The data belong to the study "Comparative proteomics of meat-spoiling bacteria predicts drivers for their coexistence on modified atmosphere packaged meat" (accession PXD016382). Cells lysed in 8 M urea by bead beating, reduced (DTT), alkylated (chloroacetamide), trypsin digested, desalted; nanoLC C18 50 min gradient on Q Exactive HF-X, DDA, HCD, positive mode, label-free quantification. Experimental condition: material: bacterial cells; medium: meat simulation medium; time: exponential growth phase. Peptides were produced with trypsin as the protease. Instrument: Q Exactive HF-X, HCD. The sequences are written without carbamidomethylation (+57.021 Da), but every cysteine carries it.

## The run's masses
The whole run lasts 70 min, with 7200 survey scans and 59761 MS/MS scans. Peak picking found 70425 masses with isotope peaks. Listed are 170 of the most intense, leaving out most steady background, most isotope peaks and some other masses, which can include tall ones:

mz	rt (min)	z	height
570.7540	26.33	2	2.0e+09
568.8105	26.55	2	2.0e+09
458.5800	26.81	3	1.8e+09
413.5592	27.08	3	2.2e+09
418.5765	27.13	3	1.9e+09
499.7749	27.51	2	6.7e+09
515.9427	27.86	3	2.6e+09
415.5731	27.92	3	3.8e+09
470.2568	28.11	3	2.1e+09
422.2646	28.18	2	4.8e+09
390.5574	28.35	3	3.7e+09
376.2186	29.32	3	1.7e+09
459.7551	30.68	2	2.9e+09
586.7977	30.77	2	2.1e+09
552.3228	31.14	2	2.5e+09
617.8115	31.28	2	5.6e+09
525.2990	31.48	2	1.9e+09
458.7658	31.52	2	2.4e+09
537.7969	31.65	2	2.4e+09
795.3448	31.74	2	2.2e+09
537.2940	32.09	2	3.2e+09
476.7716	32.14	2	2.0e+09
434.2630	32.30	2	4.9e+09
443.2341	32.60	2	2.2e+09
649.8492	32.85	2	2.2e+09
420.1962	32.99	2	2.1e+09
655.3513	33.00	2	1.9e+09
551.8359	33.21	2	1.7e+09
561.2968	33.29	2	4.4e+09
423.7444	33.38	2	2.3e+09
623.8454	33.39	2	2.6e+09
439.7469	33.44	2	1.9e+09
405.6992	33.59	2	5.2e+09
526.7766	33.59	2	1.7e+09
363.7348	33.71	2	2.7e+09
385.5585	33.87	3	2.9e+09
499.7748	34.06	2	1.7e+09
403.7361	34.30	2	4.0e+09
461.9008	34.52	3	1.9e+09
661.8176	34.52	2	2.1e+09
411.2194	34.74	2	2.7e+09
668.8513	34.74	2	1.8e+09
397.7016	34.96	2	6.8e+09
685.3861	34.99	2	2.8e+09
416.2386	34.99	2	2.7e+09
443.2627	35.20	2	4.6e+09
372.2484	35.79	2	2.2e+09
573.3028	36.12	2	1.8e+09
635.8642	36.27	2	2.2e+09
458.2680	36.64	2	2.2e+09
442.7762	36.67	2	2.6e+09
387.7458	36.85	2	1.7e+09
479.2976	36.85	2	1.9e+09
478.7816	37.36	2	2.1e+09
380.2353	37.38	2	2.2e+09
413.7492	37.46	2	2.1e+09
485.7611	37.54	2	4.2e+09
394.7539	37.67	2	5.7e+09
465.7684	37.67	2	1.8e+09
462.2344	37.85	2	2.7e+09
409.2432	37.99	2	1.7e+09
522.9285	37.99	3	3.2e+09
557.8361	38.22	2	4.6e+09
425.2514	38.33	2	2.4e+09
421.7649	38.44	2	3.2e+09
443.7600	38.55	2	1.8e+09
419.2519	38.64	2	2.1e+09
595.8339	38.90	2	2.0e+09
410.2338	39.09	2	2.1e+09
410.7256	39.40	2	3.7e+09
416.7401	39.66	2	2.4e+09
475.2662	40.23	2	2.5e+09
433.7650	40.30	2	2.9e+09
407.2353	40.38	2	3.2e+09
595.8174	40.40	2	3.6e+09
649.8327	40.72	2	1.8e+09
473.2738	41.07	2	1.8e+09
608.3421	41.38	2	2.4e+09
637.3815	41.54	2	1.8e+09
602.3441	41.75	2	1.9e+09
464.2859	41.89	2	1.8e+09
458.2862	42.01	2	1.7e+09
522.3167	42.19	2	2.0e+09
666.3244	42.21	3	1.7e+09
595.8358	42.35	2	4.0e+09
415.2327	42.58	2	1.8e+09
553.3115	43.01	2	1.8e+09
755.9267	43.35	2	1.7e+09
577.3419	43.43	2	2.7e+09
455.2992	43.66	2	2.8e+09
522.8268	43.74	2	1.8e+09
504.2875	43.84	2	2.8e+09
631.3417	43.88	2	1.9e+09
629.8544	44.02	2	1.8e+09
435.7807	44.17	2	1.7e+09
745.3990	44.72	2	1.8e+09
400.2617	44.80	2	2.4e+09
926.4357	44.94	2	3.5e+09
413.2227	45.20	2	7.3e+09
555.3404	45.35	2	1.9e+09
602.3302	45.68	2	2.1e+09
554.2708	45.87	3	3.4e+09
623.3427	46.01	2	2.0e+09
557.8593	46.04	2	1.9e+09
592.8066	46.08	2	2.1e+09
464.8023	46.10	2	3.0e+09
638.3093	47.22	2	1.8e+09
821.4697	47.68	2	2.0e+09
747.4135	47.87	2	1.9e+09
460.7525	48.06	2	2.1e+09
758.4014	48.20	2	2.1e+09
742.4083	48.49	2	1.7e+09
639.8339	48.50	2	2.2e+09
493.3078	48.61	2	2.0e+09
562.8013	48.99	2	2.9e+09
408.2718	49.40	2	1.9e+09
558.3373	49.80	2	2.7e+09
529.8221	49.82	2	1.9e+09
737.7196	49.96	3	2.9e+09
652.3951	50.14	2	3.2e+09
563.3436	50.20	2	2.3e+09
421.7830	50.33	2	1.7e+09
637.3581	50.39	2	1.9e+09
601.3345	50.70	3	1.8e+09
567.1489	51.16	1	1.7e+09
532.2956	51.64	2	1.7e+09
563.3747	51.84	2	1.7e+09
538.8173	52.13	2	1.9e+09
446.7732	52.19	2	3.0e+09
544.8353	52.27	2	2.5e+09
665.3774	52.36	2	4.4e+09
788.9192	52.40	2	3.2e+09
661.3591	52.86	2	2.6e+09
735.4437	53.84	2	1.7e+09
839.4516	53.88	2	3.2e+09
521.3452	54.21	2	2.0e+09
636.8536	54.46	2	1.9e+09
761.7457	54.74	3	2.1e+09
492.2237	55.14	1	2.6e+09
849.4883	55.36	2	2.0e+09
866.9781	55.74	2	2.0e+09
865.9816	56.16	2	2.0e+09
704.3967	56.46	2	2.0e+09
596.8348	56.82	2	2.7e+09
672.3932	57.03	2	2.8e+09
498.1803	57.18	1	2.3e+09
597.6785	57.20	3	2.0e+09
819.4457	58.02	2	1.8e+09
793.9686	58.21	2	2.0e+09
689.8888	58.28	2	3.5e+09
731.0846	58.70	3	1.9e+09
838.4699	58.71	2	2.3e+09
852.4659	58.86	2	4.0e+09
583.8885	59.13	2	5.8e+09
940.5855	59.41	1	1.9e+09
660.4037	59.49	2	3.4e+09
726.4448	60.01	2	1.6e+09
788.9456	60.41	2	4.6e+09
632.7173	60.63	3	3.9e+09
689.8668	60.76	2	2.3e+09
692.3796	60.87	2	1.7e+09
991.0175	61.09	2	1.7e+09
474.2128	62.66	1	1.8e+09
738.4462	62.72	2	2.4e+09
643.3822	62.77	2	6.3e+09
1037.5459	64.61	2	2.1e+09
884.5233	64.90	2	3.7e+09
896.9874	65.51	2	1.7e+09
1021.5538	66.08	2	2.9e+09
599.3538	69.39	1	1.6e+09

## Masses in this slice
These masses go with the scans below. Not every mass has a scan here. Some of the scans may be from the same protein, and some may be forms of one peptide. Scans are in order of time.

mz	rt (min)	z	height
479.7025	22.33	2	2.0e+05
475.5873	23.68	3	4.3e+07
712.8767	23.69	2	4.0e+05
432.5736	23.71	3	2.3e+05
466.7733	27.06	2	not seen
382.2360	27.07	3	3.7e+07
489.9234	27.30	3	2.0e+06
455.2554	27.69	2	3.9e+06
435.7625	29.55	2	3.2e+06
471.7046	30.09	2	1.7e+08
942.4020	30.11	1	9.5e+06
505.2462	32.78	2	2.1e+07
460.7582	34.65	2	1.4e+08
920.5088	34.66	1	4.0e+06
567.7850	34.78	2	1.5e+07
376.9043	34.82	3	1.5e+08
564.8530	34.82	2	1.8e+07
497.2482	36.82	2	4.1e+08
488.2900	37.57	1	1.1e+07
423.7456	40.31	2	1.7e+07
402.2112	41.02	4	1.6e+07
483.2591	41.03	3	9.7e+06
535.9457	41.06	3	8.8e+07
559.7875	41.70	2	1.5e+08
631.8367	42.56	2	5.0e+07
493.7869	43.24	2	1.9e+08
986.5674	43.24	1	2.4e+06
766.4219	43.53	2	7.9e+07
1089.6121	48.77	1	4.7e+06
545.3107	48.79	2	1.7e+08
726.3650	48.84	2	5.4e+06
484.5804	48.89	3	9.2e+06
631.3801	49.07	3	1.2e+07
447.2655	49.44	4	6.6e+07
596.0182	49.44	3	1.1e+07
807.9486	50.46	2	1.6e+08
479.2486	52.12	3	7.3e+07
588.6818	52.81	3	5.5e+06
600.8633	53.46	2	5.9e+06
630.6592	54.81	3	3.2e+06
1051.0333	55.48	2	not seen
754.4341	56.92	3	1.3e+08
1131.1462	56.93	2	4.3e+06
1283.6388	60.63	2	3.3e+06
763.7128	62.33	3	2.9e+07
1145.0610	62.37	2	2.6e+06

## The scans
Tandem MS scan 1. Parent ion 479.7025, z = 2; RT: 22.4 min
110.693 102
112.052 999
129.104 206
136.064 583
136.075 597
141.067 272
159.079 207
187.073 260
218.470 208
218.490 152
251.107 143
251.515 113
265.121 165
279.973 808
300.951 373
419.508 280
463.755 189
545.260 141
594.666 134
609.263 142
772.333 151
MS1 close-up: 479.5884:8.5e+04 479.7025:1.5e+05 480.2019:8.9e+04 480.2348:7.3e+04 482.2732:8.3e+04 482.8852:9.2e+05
Rank 1: ADYEADM[Oxidation]K, probability 90%
From: Polyribonucleotide nucleotidyltransferase (pnp, A0A1D2KHP7)
Fragment ions:
immonium Y: 136.075
a2: 159.079
b2: 187.073
y5-CH4SO: 545.260
y5: 609.263
y6: 772.333

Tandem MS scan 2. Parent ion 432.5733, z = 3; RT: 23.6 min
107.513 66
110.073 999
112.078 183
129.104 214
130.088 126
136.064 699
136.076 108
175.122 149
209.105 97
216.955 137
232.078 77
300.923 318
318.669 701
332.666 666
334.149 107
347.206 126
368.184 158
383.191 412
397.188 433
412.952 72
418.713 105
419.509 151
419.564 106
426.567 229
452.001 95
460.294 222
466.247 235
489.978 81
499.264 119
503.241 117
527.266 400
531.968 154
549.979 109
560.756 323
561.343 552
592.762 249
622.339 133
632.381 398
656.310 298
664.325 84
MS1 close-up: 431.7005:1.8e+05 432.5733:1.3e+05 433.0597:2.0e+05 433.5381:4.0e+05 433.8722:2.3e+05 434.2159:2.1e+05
Rank 1: GRPSEHATLTAR, probability 99%
From: Polyribonucleotide nucleotidyltransferase (pnp, A0A1D2KHP7)
Fragment ions:
immonium H: 110.073
y1: 175.122
int. HA: 209.105
b6^2: 332.666
y3: 347.206
b7^2: 368.184
b8^2: 418.713
prec-H2O^3: 426.567
y4: 460.294
b9-H2O^2: 466.247
b5: 527.266
y5: 561.343
y6: 632.381
b6: 664.325

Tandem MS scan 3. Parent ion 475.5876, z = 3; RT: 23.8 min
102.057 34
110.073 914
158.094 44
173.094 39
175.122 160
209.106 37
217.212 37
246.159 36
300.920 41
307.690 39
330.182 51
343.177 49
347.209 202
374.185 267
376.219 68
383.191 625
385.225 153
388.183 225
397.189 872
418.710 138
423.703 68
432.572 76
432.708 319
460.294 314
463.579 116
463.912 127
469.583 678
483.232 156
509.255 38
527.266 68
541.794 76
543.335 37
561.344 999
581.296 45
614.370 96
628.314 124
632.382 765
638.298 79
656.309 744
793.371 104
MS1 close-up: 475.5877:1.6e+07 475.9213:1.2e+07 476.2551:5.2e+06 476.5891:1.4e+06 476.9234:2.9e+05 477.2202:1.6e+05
Against scan 2, this peptide measures about 129.04 Da heavier. The two peak together, so the shorter may have broken off the longer in the ion source. Shared peaks include that scan's y1, y3, y4, y5 and y6. Shifted by that mass, divided by the ion's charge: that scan's b5 to 656.309 (b6 here), b6 to 793.371 (b7 here), b6^2 to 397.189 (b7^2 here), b7^2 to 432.708 (b8^2 here), b8^2 to 483.232 (b9^2 here).
Rank 1: EGRPSEHATLTAR, probability 99%
From: Polyribonucleotide nucleotidyltransferase (pnp, A0A1D2KHP7)
Fragment ions:
a1: 102.057
immonium H: 110.073
y1-NH3: 158.094
int. AT: 173.094
y1: 175.122
int. HA: 209.106
y2: 246.159
y6-H2O^2: 307.690
y3-NH3: 330.182
b3: 343.177
y3: 347.209
y7-H2O^2: 376.219
y7^2: 385.225
b7-H2O^2: 388.183
b7^2: 397.189
b8-H2O^2: 423.703
y12^3: 432.572
b8^2: 432.708
y4: 460.294
prec-H2O^3: 469.583
b9^2: 483.232
b5-H2O: 509.255
b5: 527.266
y10^2: 541.794
y5-H2O: 543.335
y5: 561.344
b11-H2O^2: 581.296
y6-H2O: 614.370
a6: 628.314
y6: 632.382
b6-H2O: 638.298
b6: 656.309
b7: 793.371

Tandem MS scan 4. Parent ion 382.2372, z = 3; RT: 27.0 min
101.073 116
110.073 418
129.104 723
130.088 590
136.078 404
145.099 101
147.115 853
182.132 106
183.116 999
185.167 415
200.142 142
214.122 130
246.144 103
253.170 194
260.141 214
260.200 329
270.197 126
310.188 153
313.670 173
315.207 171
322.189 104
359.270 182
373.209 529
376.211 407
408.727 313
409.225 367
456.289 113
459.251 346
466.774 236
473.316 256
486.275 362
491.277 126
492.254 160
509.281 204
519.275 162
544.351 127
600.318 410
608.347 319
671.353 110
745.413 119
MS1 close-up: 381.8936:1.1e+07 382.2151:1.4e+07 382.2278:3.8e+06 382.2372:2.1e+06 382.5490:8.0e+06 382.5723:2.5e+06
Rank 1: IVTM[Oxidation]QIKPAK, probability 90%
From: Polyribonucleotide nucleotidyltransferase (pnp, A0A1D2KHP7)
Fragment ions:
y1-NH3: 130.088
y1: 147.115
a2: 185.167
y3: 315.207
y8^2: 466.774
b9-NH3^2: 491.277

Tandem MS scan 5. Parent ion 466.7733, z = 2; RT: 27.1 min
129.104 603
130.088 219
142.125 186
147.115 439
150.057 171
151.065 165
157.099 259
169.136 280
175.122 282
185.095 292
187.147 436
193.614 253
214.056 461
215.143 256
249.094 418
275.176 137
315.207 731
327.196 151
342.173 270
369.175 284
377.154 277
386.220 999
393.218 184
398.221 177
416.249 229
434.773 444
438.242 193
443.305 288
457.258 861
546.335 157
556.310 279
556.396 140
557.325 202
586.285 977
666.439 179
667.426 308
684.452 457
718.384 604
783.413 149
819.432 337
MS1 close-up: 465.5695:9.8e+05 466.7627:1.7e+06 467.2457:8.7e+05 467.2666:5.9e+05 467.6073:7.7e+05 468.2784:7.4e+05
Rank 1: TM[Oxidation]QIKPAK, probability 99%
From: Polyribonucleotide nucleotidyltransferase (pnp, A0A1D2KHP7)
Fragment ions:
y1-H2O: 129.104
y1-NH3: 130.088
y1: 147.115
b2-CH4SO: 185.095
b2: 249.094
y3: 315.207
b3: 377.154
y7^2: 416.249
prec-CH4SO^2: 434.773
y4: 443.305
y5: 556.396
y6-NH3: 667.426
y6: 684.452

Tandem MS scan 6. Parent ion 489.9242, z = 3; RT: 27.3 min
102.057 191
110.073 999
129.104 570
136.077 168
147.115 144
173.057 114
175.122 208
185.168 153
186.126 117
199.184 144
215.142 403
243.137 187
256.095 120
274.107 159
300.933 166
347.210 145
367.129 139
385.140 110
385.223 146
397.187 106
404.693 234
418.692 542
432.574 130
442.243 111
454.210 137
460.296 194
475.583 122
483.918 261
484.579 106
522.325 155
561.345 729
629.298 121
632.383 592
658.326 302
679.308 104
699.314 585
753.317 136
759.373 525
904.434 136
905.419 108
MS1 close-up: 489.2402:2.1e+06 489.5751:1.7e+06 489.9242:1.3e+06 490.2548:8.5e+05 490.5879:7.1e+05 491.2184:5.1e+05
Against scan 3, the neutral mass is about 43.01 Da heavier. Shared peaks include scan 3's y1, y3, y4, y5, y6, y7^2 and y12^3. Moved by the same mass, divided by the ion's charge: scan 3's b6 to 699.314, b7^2 to 418.692, b8^2 to 454.210.
Rank 1: [Carbamyl]-EGRPSEHATLTAR, probability 65%
From: Polyribonucleotide nucleotidyltransferase (pnp, A0A1D2KHP7), if the peptide is right
Fragment ions:
immonium E: 102.057
immonium H: 110.073
b1: 173.057
y1: 175.122
int. TL: 215.142
y3: 347.210
y7^2: 385.223
b7^2: 418.692
y12^3: 432.574
b8^2: 454.210
y4: 460.296
prec-H2O^3: 483.918
y5: 561.345
y6: 632.383
b6: 699.314

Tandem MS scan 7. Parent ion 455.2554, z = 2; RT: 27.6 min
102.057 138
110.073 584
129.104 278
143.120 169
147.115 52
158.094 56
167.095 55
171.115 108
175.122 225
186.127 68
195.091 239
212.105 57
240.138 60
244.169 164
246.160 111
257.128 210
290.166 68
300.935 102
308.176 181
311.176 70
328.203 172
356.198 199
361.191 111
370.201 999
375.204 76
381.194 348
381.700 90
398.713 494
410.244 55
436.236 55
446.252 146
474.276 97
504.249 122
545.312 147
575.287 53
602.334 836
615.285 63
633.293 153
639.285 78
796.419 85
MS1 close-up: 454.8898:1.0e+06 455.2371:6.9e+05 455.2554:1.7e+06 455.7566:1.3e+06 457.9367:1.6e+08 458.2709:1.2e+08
Rank 1: IGHGALGER, probability 99%
From: Polyribonucleotide nucleotidyltransferase (pnp, A0A1D2KHP7)
Fragment ions:
immonium E: 102.057
immonium H: 110.073
a2: 143.120
y1-NH3: 158.094
int. GH-CO: 167.095
b2: 171.115
y1: 175.122
int. GH: 195.091
b3-H2O: 290.166
b3: 308.176
y3: 361.191
y7^2: 370.201
y8^2: 398.713
b5: 436.236
prec-H2O^2: 446.252
y4: 474.276
y5: 545.312
y6: 602.334
y8: 796.419

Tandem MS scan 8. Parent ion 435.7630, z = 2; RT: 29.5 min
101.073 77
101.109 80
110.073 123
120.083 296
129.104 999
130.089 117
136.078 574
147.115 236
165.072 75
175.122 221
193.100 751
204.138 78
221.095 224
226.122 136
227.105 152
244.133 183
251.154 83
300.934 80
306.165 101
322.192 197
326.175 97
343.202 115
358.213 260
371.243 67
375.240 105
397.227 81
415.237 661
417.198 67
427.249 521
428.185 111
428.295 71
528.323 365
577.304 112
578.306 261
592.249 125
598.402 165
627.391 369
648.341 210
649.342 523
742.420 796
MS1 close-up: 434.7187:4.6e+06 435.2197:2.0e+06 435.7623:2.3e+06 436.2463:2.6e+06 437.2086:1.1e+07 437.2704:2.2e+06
Rank 1: KDVIGPGGK, probability 99%
From: Polyribonucleotide nucleotidyltransferase (pnp, A0A1D2KHP7)
Fragment ions:
a1: 101.109
y1-H2O: 129.104
y1-NH3: 130.089
y1: 147.115
y2: 204.138
b2-H2O: 226.122
b2-NH3: 227.105
b2: 244.133
b3-NH3: 326.175
b3: 343.202
y4: 358.213
y5: 415.237
prec-NH3^2: 427.249
y6: 528.323
y7: 627.391
y8: 742.420

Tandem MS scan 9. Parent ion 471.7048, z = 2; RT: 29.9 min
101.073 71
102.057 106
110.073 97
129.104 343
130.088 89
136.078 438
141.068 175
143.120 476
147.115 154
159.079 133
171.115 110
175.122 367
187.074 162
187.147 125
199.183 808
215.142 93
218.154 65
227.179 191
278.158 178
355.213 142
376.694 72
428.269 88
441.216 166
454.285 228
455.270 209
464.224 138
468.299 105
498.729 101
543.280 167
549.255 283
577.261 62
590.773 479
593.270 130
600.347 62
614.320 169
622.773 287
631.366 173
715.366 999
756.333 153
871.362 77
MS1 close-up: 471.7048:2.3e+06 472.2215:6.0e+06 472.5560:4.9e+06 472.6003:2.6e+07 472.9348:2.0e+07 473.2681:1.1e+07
Relative to scan 1, this peptide measures about 16.00 Da lighter. Shared peaks include scan 1's b2. Shifted by that mass: that scan's y5 to 593.270, y6 to 756.333.
Rank 1: ADYEADMK, probability 99%
From: Polyribonucleotide nucleotidyltransferase (pnp, A0A1D2KHP7)
Fragment ions:
immonium E: 102.057
y1-H2O: 129.104
y1-NH3: 130.088
immonium Y: 136.078
y1: 147.115
a2: 159.079
b2: 187.074
y2: 278.158
y4: 464.224
y5: 593.270
y6: 756.333
y7: 871.362

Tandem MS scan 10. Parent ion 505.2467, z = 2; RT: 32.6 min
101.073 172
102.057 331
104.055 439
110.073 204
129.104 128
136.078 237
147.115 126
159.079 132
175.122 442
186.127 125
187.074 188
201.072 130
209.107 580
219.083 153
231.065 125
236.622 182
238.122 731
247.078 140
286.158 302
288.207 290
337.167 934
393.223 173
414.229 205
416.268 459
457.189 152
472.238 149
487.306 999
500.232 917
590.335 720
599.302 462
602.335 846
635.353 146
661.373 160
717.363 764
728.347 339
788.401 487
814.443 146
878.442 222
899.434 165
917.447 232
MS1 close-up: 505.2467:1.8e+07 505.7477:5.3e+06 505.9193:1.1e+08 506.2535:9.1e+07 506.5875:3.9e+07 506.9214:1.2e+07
Rank 1: MDQEIM[Oxidation]VK, probability 90%
From: Polyribonucleotide nucleotidyltransferase (pnp, A0A1D2KHP7)
Fragment ions:
immonium Q: 101.073
immonium E: 102.057
immonium M: 104.055
y1-H2O: 129.104
y1: 147.115
a2: 219.083
b2: 247.078
y3: 393.223
y5: 635.353
y7-CH4SO: 814.443
y7: 878.442
Likely co-fragmented peptide: AHQYVEADDAQLR [z=3] - y1 175.122, b2 209.107, y2 288.207, b3 337.167, y3 416.268, y4 487.306, b4 500.232, b5 599.302, y5 602.335, y6 717.363, b6 728.347, y7 788.401, y8 917.447

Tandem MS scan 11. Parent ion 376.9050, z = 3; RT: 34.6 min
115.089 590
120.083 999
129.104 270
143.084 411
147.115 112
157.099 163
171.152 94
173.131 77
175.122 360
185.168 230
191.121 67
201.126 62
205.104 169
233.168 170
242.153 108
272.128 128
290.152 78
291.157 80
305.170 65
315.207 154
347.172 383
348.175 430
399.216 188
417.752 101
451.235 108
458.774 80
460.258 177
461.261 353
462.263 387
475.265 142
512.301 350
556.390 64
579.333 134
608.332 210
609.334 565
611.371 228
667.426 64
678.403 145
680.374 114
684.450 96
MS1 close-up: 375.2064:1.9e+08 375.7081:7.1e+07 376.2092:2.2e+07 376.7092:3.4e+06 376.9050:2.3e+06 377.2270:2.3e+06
Compared with scan 4, the neutral mass is about 16.00 Da lighter. Shared peaks include scan 4's y1 and y3. Shifted by that mass, divided by the ion's charge: scan 4's y8^2 to 458.774.
Rank 1: IVTMQIKPAK, probability 90%
From: Polyribonucleotide nucleotidyltransferase (pnp, A0A1D2KHP7)
Fragment ions:
y1-H2O: 129.104
y1: 147.115
a2: 185.168
y2-NH3: 201.126
y3: 315.207
y8^2: 458.774
y5: 556.390
y6-NH3: 667.426
y6: 684.450

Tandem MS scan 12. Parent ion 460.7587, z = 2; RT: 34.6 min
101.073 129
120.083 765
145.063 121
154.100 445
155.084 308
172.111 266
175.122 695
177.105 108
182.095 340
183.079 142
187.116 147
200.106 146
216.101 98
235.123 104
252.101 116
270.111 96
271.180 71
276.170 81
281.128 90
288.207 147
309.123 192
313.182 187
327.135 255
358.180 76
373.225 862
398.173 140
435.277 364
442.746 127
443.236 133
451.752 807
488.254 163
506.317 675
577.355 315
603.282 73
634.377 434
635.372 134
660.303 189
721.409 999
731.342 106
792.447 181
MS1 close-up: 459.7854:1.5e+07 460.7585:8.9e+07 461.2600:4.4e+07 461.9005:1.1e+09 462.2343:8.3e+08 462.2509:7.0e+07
Rank 1: QASGAAFIR, probability 99%
From: Polyribonucleotide nucleotidyltransferase (pnp, A0A1D2KHP7)
Fragment ions:
a1: 101.073
immonium F: 120.083
int. SG: 145.063
a2: 172.111
y1: 175.122
b2-H2O: 182.095
b2-NH3: 183.079
b2: 200.106
int. ASG: 216.101
b3-NH3: 270.111
y2-NH3: 271.180
y2: 288.207
b4-NH3: 327.135
b5-NH3: 398.173
y3: 435.277
prec-H2O^2: 451.752
y4: 506.317
y5: 577.355
y6: 634.377
y7: 721.409
y8: 792.447

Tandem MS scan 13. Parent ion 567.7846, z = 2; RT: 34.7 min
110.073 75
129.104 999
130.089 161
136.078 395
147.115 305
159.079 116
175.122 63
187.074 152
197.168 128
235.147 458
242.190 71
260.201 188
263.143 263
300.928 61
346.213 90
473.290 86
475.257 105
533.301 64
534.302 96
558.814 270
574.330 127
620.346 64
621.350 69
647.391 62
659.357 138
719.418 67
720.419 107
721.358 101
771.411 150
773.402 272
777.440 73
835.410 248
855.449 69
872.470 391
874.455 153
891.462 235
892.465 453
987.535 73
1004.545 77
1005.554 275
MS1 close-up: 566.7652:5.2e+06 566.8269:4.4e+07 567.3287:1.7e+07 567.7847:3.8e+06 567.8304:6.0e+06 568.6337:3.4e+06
Rank 1: DAINM[Oxidation]VEAGAK, probability 99%
From: Polyribonucleotide nucleotidyltransferase (pnp, A0A1D2KHP7)
Fragment ions:
y1-H2O: 129.104
y1-NH3: 130.089
y1: 147.115
a2: 159.079
b2: 187.074
y4: 346.213
y5: 475.257
y6: 574.330
y7: 721.358
y8-CH4SO: 771.411
y8: 835.410

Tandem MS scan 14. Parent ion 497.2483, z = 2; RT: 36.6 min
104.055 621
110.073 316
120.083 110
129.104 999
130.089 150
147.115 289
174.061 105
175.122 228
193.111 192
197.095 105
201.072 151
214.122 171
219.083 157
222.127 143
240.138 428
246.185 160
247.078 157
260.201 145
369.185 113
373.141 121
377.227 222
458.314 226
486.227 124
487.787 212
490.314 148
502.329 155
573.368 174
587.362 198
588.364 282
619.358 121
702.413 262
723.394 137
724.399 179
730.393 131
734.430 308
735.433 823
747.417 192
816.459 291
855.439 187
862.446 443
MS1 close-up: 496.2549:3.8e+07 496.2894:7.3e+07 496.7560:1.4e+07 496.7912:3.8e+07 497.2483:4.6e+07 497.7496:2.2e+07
Compared with scan 10, this peptide measures about 16.00 Da lighter. The peaks in common include that scan's b2 and y1. Shifted by that mass: that scan's y3 to 377.227, y5 to 619.358, y7 to 862.446.
Rank 1: MDQEIMVK, probability 99%
From: Polyribonucleotide nucleotidyltransferase (pnp, A0A1D2KHP7)
Fragment ions:
immonium M: 104.055
y1-H2O: 129.104
y1-NH3: 130.089
y1: 147.115
a2: 219.083
y2: 246.185
b2: 247.078
int. DQE: 373.141
y3: 377.227
int. DQEI: 486.227
y4: 490.314
y5: 619.358
y6-NH3: 730.393
y6: 747.417
y7: 862.446

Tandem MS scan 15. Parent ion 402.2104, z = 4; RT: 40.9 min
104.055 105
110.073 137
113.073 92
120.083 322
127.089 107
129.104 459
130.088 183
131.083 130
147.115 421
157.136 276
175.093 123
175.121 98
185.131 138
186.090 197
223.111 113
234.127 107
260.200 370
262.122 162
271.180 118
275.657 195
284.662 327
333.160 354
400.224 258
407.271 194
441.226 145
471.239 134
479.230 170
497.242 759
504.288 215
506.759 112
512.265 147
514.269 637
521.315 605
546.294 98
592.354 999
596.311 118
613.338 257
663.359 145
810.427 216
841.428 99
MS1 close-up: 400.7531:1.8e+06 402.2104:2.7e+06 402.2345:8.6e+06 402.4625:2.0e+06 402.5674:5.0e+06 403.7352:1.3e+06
Rank 1: GTDGLAHISELAHER, probability 90%
From: Polyribonucleotide nucleotidyltransferase (pnp, A0A1D2KHP7)
Fragment ions:
immonium H: 110.073
a2: 131.083
y1: 175.121
y3: 441.226
b6-H2O: 497.242
y4: 512.265
y7: 841.428

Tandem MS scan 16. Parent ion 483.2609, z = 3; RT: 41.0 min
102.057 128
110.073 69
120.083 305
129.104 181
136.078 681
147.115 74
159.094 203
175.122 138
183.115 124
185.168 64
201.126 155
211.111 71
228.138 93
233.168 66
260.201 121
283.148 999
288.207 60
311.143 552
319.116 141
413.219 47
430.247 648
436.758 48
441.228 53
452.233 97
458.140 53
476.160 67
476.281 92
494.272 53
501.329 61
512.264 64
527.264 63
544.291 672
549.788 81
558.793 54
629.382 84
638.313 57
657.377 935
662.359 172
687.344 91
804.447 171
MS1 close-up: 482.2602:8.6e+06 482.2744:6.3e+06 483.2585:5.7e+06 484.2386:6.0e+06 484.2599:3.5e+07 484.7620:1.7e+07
Rank 1: DGLAHISELAHER, probability 20%; else TKAAEGEVWTDLK, probability 20%
More than one peptide fits the precursor and some of the fragments.
From: Polyribonucleotide nucleotidyltransferase (pnp, A0A1D2KHP7), if the peptide is right
Fragment ions for the leading candidate:
immonium H: 110.073
y1: 175.122
y3: 441.228
y4: 512.264

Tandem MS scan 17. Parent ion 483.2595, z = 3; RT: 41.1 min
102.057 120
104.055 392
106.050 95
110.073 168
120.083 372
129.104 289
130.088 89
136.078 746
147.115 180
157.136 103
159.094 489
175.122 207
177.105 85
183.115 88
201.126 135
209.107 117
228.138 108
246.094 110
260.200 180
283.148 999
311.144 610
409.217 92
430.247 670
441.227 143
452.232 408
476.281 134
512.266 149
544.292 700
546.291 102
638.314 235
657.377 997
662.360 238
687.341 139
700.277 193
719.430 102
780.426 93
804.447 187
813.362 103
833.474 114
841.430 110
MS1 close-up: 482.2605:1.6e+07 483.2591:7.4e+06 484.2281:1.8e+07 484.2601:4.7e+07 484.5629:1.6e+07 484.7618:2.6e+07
Relative to scan 15, the neutral mass is about 158.06 Da lighter. The two peak together, so the shorter may have broken off the longer in the ion source. Shared peaks include that scan's y1, y3, y4 and y7.
Rank 1: DGLAHISELAHER, probability 65%; else TKAAEGEVWTDLK, probability 15%
More than one peptide fits the precursor and some of the fragments.
From: Polyribonucleotide nucleotidyltransferase (pnp, A0A1D2KHP7), if the peptide is right
Fragment ions for the leading candidate:
immonium E: 102.057
immonium H: 110.073
y1: 175.122
y3: 441.227
y4: 512.266
y9^2: 546.291
y7: 841.430

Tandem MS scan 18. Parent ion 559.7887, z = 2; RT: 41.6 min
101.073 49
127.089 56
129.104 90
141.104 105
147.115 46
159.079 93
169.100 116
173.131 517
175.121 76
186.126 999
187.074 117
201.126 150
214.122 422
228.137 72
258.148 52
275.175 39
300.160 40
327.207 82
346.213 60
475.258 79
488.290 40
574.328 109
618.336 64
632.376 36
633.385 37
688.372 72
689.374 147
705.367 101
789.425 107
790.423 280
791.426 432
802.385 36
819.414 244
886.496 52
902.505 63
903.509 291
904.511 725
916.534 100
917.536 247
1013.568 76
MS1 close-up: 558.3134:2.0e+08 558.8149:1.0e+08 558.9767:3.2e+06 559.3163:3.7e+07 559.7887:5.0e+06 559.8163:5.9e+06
Relative to scan 13, the neutral mass is about 15.99 Da lighter. The peaks in common include scan 13's b2, y1, y4, y5 and y6. Shifted by that mass: scan 13's y7 to 705.367, y8 to 819.414.
Rank 1: DAINMVEAGAK, probability 99%
From: Polyribonucleotide nucleotidyltransferase (pnp, A0A1D2KHP7)
Fragment ions:
y1-H2O: 129.104
y1: 147.115
a2: 159.079
b2: 187.074
y2-NH3: 201.126
y3-NH3: 258.148
y3: 275.175
b3: 300.160
y4: 346.213
y5: 475.258
y6: 574.328
y7: 705.367
y8-NH3: 802.385
y8: 819.414
Likely co-fragmented peptide: NVLTAEEIAR [z=2] - y1 175.121, b2 214.122, b3 327.207, y4 488.290, y6 688.372, y7 789.425, y8 902.505

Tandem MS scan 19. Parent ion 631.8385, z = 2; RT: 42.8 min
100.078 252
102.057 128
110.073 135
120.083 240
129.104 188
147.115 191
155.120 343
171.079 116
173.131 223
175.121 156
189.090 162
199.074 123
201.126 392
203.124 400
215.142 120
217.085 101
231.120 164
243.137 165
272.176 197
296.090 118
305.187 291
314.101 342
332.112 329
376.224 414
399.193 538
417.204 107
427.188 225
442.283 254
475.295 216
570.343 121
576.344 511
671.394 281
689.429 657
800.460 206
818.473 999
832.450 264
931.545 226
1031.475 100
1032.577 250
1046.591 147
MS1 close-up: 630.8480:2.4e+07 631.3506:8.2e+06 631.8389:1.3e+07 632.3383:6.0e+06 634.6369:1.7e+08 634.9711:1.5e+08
Rank 1: ESDIELTVAGTK, probability 99%
From: Polyribonucleotide nucleotidyltransferase (pnp, A0A1D2KHP7)
Fragment ions:
a1: 102.057
y1-H2O: 129.104
y1: 147.115
int. TV-CO: 173.131
a2: 189.090
b2-H2O: 199.074
int. TV: 201.126
int. LT: 215.142
b2: 217.085
int. IE: 243.137
y3: 305.187
b3-H2O: 314.101
b3: 332.112
y4: 376.224
b4-H2O: 427.188
y5: 475.295
y6: 576.344
y7: 689.429
y8-H2O: 800.460
y8: 818.473
y10: 1046.591

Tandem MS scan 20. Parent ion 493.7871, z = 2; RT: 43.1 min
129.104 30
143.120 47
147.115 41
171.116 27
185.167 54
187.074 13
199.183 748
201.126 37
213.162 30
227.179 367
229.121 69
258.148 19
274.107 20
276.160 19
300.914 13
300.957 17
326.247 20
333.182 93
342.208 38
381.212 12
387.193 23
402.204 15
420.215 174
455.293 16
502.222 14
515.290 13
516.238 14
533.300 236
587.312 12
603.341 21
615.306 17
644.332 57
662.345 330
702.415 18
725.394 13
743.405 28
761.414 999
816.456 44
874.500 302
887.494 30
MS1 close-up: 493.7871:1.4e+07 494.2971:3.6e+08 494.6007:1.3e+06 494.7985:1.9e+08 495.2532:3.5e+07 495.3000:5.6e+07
Rank 1: VANVEDVLK, probability 90%
From: Polyribonucleotide nucleotidyltransferase (pnp, A0A1D2KHP7)
Fragment ions:
y1-H2O: 129.104
a2: 143.120
y1: 147.115
b2: 171.116
y5: 603.341
y6: 702.415
y7: 816.456
y8: 887.494
Likely co-fragmented peptide: ILVELSGEK [z=2] - b2 227.179, y2 276.160, b3 326.247, y3 333.182, y4 420.215, b4 455.293, y5 533.300, y6 662.345, y7 761.414, y8 874.500

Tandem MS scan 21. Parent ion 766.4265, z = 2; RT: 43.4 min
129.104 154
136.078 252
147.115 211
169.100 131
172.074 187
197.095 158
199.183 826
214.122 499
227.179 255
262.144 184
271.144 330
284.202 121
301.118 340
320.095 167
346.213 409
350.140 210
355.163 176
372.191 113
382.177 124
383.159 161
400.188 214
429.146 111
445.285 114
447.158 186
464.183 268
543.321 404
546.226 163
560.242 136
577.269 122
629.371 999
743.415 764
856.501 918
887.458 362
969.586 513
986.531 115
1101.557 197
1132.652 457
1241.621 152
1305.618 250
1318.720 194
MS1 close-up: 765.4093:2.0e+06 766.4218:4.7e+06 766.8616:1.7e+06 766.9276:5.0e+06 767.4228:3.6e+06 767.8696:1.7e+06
Rank 1: VNGEYIINPSVAQK, probability 90%
From: Polyribonucleotide nucleotidyltransferase (pnp, A0A1D2KHP7)
Fragment ions:
y1-H2O: 129.104
immonium Y: 136.078
y1: 147.115
int. NG: 172.074
b2-NH3: 197.095
b2: 214.122
b3: 271.144
int. NGE: 301.118
y3: 346.213
int. GEY: 350.140
a4: 372.191
b4-H2O: 382.177
b4-NH3: 383.159
b4: 400.188
y4: 445.285
int. NGEY: 464.183
b5-NH3: 546.226
y6: 629.371
y7: 743.415
y8: 856.501
y9: 969.586
y10: 1132.652
y12: 1318.720
Likely co-fragmented peptide: IIGM[Oxidation]DVTDQPALDK [z=2] - b2 227.179, y2 262.144, b3 284.202, y5 543.321, y8 887.458, y9 986.531, y10 1101.557, y12 1305.618

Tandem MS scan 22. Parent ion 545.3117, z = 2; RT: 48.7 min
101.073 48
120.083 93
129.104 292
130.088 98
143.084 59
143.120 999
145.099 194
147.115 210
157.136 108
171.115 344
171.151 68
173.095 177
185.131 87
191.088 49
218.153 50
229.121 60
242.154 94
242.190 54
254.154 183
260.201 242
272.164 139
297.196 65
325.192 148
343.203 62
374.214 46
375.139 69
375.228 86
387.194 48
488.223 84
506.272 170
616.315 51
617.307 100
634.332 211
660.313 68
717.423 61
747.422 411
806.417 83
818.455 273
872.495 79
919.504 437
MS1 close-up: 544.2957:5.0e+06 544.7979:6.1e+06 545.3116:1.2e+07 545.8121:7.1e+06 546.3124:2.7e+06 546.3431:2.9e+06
Rank 1: GITALQMDIK, probability 99%
From: Polyribonucleotide nucleotidyltransferase (pnp, A0A1D2KHP7)
Fragment ions:
immonium Q: 101.073
y1-H2O: 129.104
y1-NH3: 130.088
a2: 143.120
int. TA-CO: 145.099
y1: 147.115
int. AL-CO: 157.136
b2: 171.115
int. TA: 173.095
int. AL: 185.131
int. DI: 229.121
int. LQ: 242.154
y2-H2O: 242.190
b3-H2O: 254.154
y2: 260.201
b3: 272.164
b4-H2O: 325.192
b4: 343.203
y6^2: 374.214
int. QMD: 375.139
y3: 375.228
int. LQMD: 488.223
y4: 506.272
y5-H2O: 616.315
y5-NH3: 617.307
y5: 634.332
y6: 747.422
y7: 818.455
y8: 919.504

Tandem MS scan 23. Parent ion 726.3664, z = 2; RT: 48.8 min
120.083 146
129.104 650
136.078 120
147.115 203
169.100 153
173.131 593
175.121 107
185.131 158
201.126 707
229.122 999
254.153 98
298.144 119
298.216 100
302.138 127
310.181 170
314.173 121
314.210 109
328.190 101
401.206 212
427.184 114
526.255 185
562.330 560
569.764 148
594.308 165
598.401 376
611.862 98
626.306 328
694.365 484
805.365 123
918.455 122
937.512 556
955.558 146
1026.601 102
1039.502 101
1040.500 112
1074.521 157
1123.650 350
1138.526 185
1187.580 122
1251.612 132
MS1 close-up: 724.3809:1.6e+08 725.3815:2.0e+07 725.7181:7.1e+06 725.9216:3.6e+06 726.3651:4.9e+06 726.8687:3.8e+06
Rank 1: SILSDLEKDEM[Oxidation]R, probability 90%
From: Polyribonucleotide nucleotidyltransferase (pnp, A0A1D2KHP7)
Fragment ions:
a2: 173.131
y1: 175.121
b2: 201.126
b3: 314.210
y9^2: 569.764
y10-CH4SO^2: 594.308
y10^2: 626.306
prec-CH4SO^2: 694.365
y6-H2O: 805.365
y7-H2O: 918.455
y9-CH4SO: 1074.521
y9: 1138.526
y10: 1251.612

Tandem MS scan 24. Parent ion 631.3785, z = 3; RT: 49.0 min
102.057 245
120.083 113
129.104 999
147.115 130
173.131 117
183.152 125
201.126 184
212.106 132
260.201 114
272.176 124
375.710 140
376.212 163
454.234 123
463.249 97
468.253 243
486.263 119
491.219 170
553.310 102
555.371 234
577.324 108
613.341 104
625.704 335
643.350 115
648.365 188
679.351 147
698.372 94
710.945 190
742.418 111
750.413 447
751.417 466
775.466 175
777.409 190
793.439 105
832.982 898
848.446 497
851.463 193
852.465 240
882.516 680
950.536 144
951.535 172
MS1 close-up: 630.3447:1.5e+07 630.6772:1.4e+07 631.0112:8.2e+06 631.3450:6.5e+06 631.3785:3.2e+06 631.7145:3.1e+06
Rank 1: KVDEIRPLASEVGILPR, probability 90%
From: Polyribonucleotide nucleotidyltransferase (pnp, A0A1D2KHP7)
Fragment ions:
immonium E: 102.057
y2: 272.176
b4-H2O: 454.234
y5: 555.371
prec-NH3^3: 625.704
y13^2: 710.945
y14^2: 775.466
y15^2: 832.982
y16^2: 882.516
Likely co-fragmented peptide: ANKTDLVNSVAEATELSK [z=3] - y1 147.115, y5 577.324, b6 643.350, y6 648.365, b7 742.418, y7 777.409, y8 848.446

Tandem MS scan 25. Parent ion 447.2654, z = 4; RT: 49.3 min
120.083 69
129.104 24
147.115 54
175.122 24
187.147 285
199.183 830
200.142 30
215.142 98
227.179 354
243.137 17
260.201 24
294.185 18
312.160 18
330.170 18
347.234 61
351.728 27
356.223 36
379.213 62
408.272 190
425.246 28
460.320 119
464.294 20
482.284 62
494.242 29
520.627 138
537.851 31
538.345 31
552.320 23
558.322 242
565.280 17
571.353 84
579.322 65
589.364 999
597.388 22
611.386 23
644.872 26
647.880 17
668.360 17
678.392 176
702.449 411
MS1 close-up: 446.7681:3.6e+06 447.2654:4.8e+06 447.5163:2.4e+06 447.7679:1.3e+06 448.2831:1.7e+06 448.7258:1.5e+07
Rank 1: LIDRPIRPLFADGFR, probability 99%
From: Polyribonucleotide nucleotidyltransferase (pnp, A0A1D2KHP7)
Fragment ions:
immonium F: 120.083
y1: 175.122
a2: 199.183
b2: 227.179
y3: 379.213
y12^3: 482.284
y4: 494.242
y13^3: 520.627
b9^2: 537.851
y14^3: 558.322
y5: 565.280
b10^2: 611.386
y11^2: 644.872

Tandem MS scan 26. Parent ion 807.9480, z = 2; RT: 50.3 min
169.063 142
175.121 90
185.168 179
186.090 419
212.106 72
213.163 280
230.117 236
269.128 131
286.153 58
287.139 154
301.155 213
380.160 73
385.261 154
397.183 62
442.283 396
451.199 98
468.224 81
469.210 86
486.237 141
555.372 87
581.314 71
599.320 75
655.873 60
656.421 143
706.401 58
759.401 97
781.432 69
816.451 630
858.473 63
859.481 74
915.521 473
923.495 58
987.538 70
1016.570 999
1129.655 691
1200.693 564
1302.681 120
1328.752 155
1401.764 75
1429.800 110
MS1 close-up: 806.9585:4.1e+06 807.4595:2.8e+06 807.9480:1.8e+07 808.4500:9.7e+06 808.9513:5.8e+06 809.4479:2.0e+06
Rank 1: GQTQALTVCTLGPLR, probability 99%
From: Polyribonucleotide nucleotidyltransferase (pnp, A0A1D2KHP7)
Fragment ions:
b2-NH3: 169.063
y1: 175.121
b2: 186.090
int. QT-H2O: 212.106
int. QT: 230.117
b3-H2O: 269.128
b3: 287.139
int. TQA: 301.155
y3: 385.261
y4: 442.283
b5-H2O: 468.224
b5-NH3: 469.210
b5: 486.237
y5: 555.372
b6-H2O: 581.314
b6: 599.320
y12-H2O^2: 655.873
y6: 656.421
y13-H2O^2: 706.401
b8-H2O: 781.432
y7: 816.451
y8: 915.521
y9: 1016.570
y10: 1129.655
y11: 1200.693
y12: 1328.752
y13: 1429.800

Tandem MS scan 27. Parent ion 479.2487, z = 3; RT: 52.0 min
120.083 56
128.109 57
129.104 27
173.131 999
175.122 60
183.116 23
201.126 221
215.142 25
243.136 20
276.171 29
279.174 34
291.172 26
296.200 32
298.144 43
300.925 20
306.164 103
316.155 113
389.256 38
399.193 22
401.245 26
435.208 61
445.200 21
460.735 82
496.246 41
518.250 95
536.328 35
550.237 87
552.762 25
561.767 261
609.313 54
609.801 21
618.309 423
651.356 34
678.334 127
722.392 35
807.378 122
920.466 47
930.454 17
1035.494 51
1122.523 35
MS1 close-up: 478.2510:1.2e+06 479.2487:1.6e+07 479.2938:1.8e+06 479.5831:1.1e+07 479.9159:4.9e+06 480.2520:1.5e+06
Compared with scan 23, the neutral mass is about 15.99 Da lighter. Shared peaks include scan 23's b2 and y1. Moved by the same mass, divided by the ion's charge: that scan's y9 to 1122.523, y9^2 to 561.767, y10^2 to 618.309.
Rank 1: SILSDLEKDEMR, probability 99%
From: Polyribonucleotide nucleotidyltransferase (pnp, A0A1D2KHP7)
Fragment ions:
a2: 173.131
y1: 175.122
b2-H2O: 183.116
b2: 201.126
int. LE-CO: 215.142
int. LE: 243.136
b3-H2O: 296.200
int. LSD-H2O: 298.144
y2: 306.164
int. LSD: 316.155
b4: 401.245
y3: 435.208
int. SDLE: 445.200
y7^2: 460.735
y8^2: 518.250
y4: 550.237
y9-H2O^2: 552.762
y9^2: 561.767
y10-NH3^2: 609.801
y10^2: 618.309
y5: 678.334
y6: 807.378
y7: 920.466
y8: 1035.494
y9: 1122.523

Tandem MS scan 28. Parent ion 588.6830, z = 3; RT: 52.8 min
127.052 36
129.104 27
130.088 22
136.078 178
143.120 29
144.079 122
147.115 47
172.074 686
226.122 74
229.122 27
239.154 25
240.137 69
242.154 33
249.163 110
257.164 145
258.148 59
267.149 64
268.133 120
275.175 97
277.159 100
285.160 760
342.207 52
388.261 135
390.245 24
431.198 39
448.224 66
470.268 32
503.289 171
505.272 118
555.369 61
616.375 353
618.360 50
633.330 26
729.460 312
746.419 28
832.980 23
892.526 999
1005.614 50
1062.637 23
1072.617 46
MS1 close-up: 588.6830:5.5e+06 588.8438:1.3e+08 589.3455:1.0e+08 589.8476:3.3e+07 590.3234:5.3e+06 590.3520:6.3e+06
Rank 1: VDEIRPLASEVGILPR, probability 60%
From: Polyribonucleotide nucleotidyltransferase (pnp, A0A1D2KHP7), if the peptide is right
Fragment ions:
y5: 555.369
y15^2: 832.980

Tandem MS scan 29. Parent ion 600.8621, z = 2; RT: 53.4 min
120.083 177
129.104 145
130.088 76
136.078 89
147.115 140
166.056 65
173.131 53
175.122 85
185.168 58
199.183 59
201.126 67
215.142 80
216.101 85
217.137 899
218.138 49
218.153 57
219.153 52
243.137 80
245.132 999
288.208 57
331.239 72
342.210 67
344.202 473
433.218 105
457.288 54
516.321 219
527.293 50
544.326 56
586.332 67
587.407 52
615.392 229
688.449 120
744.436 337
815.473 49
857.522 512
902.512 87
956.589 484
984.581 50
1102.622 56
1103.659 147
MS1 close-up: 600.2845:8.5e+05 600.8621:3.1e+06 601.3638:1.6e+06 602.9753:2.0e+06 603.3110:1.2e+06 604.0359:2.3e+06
Rank 1: PFVIEVGQIAK, probability 99%
From: Polyribonucleotide nucleotidyltransferase (pnp, A0A1D2KHP7)
Fragment ions:
immonium F: 120.083
y1-H2O: 129.104
y1-NH3: 130.088
y1: 147.115
y2-NH3: 201.126
int. IE-CO: 215.142
a2: 217.137
y2: 218.153
int. IE: 243.137
b2: 245.132
y3: 331.239
int. VIE: 342.210
b3: 344.202
b4: 457.288
y5: 516.321
b5: 586.332
y6: 615.392
y7: 744.436
y8: 857.522
y9: 956.589
y10: 1103.659

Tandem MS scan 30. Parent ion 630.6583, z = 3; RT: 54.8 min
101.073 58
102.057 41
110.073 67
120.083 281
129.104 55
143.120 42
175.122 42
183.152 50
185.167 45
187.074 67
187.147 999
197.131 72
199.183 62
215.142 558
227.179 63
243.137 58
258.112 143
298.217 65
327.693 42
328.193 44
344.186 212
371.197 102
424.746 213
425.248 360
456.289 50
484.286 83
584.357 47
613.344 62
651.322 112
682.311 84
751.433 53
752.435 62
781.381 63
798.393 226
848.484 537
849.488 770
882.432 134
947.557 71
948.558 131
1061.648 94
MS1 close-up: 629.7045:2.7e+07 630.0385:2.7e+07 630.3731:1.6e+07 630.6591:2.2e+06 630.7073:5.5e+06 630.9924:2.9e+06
Rank 1: KPYDFFPLTVNYEEK, probability 90%
From: Polyribonucleotide nucleotidyltransferase (pnp, A0A1D2KHP7)
Fragment ions:
immonium E: 102.057
immonium F: 120.083
y1-H2O: 129.104
b5: 651.322
y5: 682.311
y6: 781.381
b6: 798.393
y7: 882.432

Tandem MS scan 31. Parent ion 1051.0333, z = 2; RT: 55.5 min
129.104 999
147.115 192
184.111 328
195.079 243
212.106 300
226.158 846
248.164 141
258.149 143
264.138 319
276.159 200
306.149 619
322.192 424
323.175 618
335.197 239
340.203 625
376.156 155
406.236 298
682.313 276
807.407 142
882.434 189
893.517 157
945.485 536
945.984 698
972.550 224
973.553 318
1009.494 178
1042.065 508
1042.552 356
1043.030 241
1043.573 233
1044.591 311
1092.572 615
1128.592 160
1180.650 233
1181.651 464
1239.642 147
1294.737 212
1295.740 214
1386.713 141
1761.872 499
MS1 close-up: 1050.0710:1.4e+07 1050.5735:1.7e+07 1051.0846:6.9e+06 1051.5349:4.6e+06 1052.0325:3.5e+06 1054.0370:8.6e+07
Compared with scan 30, the neutral mass is about 211.10 Da heavier. Recurring here: that scan's y5 and y7. Moved by the same mass: scan 30's b6 to 1009.494 (b8 here).
Rank 1: NPKPYDFFPLTVNYEEK, probability 99%
From: Polyribonucleotide nucleotidyltransferase (pnp, A0A1D2KHP7)
Fragment ions:
y1-H2O: 129.104
y1: 147.115
a2: 184.111
b2-NH3: 195.079
b2: 212.106
int. PK: 226.158
y2-H2O: 258.149
y2: 276.159
b3-H2O: 322.192
b3-NH3: 323.175
b3: 340.203
int. PYD: 376.156
y5: 682.313
y7: 882.434
y15^2: 945.485
y15^2 iso1: 945.984
b8: 1009.494
y9: 1092.572
y10: 1239.642
y11: 1386.713
y14: 1761.872
Likely co-fragmented peptide: EADYTLLLHAGPEIAVASTK [z=2] - y2 248.164, y3 335.197, y4 406.236, y10 972.550, y12 1180.650

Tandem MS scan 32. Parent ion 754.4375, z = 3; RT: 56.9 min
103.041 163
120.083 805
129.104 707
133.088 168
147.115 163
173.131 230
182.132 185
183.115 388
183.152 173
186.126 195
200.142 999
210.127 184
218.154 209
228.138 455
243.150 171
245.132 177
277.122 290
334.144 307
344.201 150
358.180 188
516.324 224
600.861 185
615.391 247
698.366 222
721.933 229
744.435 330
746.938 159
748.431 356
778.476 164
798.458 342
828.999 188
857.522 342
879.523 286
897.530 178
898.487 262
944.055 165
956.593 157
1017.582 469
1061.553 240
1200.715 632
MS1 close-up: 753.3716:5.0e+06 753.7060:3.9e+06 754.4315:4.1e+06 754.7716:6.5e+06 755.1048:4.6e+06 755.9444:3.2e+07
Against scan 29, the neutral mass is about 1060.58 Da heavier. Recurring here: that scan's y1, y2, y5, y6, y7, y8 and y9.
Rank 1: QVFETTLGGKPFVIEVGQIAK, probability 99%
From: Polyribonucleotide nucleotidyltransferase (pnp, A0A1D2KHP7)
Fragment ions:
immonium F: 120.083
y1-H2O: 129.104
y1: 147.115
int. GK: 186.126
a2: 200.142
b2-H2O: 210.127
y2: 218.154
b2: 228.138
int. GGK: 243.150
int. PF: 245.132
int. FE: 277.122
int. PFV: 344.201
b3-NH3: 358.180
y5: 516.324
y11^2: 600.861
y6: 615.391
y14^2: 721.933
y7: 744.435
prec-H2O^3: 748.431
y15^2: 778.476
y16^2: 828.999
y8: 857.522
y17^2: 879.523
y18^2: 944.055
y9: 956.593
y19^2: 1017.582
y11: 1200.715

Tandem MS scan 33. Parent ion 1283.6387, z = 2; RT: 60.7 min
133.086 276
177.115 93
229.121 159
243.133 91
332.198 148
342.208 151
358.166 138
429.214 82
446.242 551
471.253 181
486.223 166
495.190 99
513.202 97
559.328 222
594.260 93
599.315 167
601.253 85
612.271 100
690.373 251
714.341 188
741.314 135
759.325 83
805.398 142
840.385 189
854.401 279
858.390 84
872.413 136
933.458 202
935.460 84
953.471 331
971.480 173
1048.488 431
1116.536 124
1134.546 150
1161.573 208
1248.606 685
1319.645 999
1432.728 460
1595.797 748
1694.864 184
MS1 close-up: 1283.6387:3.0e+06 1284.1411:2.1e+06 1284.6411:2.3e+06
Rank 1: IDIEQDGTVYIASLDQDMINNAK, probability 99%
From: Polyribonucleotide nucleotidyltransferase (pnp, A0A1D2KHP7)
Fragment ions:
b2: 229.121
y3: 332.198
b3: 342.208
int. DIE: 358.166
y4-NH3: 429.214
y4: 446.242
b4: 471.253
int. DIEQ: 486.223
y5: 559.328
b5: 599.315
y6: 690.373
b6: 714.341
y7: 805.398
b8-H2O: 854.401
b8: 872.413
y8: 933.458
b9-H2O: 953.471
b9: 971.480
y9: 1048.488
b10-H2O: 1116.536
b10: 1134.546
y10: 1161.573
y11: 1248.606
y12: 1319.645
y13: 1432.728
y14: 1595.797
y15: 1694.864

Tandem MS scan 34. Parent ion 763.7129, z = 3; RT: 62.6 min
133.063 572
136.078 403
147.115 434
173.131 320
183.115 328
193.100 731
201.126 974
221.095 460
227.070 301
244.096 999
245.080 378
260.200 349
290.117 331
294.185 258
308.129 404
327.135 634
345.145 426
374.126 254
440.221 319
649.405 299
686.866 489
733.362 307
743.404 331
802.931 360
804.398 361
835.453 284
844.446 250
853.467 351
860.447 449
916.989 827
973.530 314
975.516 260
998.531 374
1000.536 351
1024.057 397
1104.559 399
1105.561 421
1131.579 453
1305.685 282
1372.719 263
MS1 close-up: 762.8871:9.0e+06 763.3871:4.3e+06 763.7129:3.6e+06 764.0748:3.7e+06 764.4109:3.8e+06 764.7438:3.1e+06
Rank 1: EVDEEAMLGAIMFGHEEIIR, probability 90%
From: Polyribonucleotide nucleotidyltransferase (pnp, A0A1D2KHP7)
Fragment ions:
a2: 201.126
int. DEE: 374.126
y12^2: 686.866
y13^2: 743.404
y7-H2O: 835.453
y15^2: 844.446
y7: 853.467
y8: 1000.536
y9: 1131.579
y12: 1372.719

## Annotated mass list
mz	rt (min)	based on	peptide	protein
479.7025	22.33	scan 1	ADYEADM[Oxidation]K	pnp
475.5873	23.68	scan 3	EGRPSEHATLTAR	pnp
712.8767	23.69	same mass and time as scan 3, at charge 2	EGRPSEHATLTAR	pnp
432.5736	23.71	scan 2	GRPSEHATLTAR	pnp
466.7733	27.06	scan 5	TM[Oxidation]QIKPAK	pnp
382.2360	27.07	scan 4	IVTM[Oxidation]QIKPAK	pnp
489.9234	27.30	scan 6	[Carbamyl]-EGRPSEHATLTAR (uncertain)	pnp, if the peptide is right
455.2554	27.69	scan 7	IGHGALGER	pnp
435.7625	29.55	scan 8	KDVIGPGGK	pnp
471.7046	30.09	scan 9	ADYEADMK	pnp
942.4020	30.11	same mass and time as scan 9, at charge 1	ADYEADMK	pnp
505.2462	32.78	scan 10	MDQEIM[Oxidation]VK	pnp
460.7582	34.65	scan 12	QASGAAFIR	pnp
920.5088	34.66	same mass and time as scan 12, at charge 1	QASGAAFIR	pnp
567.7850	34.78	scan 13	DAINM[Oxidation]VEAGAK	pnp
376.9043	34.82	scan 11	IVTMQIKPAK	pnp
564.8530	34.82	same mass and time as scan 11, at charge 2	IVTMQIKPAK	pnp
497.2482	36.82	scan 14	MDQEIMVK	pnp
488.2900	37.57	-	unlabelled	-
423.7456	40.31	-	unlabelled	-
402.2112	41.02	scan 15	GTDGLAHISELAHER	pnp
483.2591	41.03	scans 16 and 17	DGLAHISELAHER (uncertain)	pnp, if the peptide is right
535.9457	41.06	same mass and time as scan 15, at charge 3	GTDGLAHISELAHER	pnp
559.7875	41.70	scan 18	DAINMVEAGAK	pnp
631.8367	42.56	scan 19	ESDIELTVAGTK	pnp
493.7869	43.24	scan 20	VANVEDVLK	pnp
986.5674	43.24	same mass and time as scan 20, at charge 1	VANVEDVLK	pnp
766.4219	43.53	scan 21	VNGEYIINPSVAQK	pnp
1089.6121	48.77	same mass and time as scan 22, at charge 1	GITALQMDIK	pnp
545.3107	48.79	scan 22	GITALQMDIK	pnp
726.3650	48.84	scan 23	SILSDLEKDEM[Oxidation]R	pnp
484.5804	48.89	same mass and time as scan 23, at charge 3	SILSDLEKDEM[Oxidation]R	pnp
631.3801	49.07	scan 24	KVDEIRPLASEVGILPR	pnp
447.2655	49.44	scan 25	LIDRPIRPLFADGFR	pnp
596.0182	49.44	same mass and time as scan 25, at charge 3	LIDRPIRPLFADGFR	pnp
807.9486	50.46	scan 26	GQTQALTVCTLGPLR	pnp
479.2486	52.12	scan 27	SILSDLEKDEMR	pnp
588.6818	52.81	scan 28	VDEIRPLASEVGILPR (uncertain)	pnp, if the peptide is right
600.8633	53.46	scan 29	PFVIEVGQIAK	pnp
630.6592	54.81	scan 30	KPYDFFPLTVNYEEK	pnp
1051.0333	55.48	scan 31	NPKPYDFFPLTVNYEEK	pnp
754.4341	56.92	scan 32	QVFETTLGGKPFVIEVGQIAK	pnp
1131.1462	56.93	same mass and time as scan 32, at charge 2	QVFETTLGGKPFVIEVGQIAK	pnp
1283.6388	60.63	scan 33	IDIEQDGTVYIASLDQDMINNAK	pnp
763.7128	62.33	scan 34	EVDEEAMLGAIMFGHEEIIR	pnp
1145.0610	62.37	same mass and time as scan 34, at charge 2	EVDEEAMLGAIMFGHEEIIR	pnp

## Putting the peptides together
- Scans 1, 2, 3, 4, 5, 7, 8, 9, 10, 11, 12, 13, 14, 15, 18, 19, 20, 21, 22, 23, 24, 25, 26, 27, 29, 30, 31, 32, 33 and 34: 25 peptides of Polyribonucleotide nucleotidyltransferase (pnp, A0A1D2KHP7). These scans cover residues 5-34, 49-65, 80-107, 156-169, 171-213, 247-254, 299-310, 324-340, 350-364, 405-413, 505-514, 559-568, 570-578, 591-613 and 648-679 of its 703 residues. Scans 6, 16, 17 and 28 may belong here too.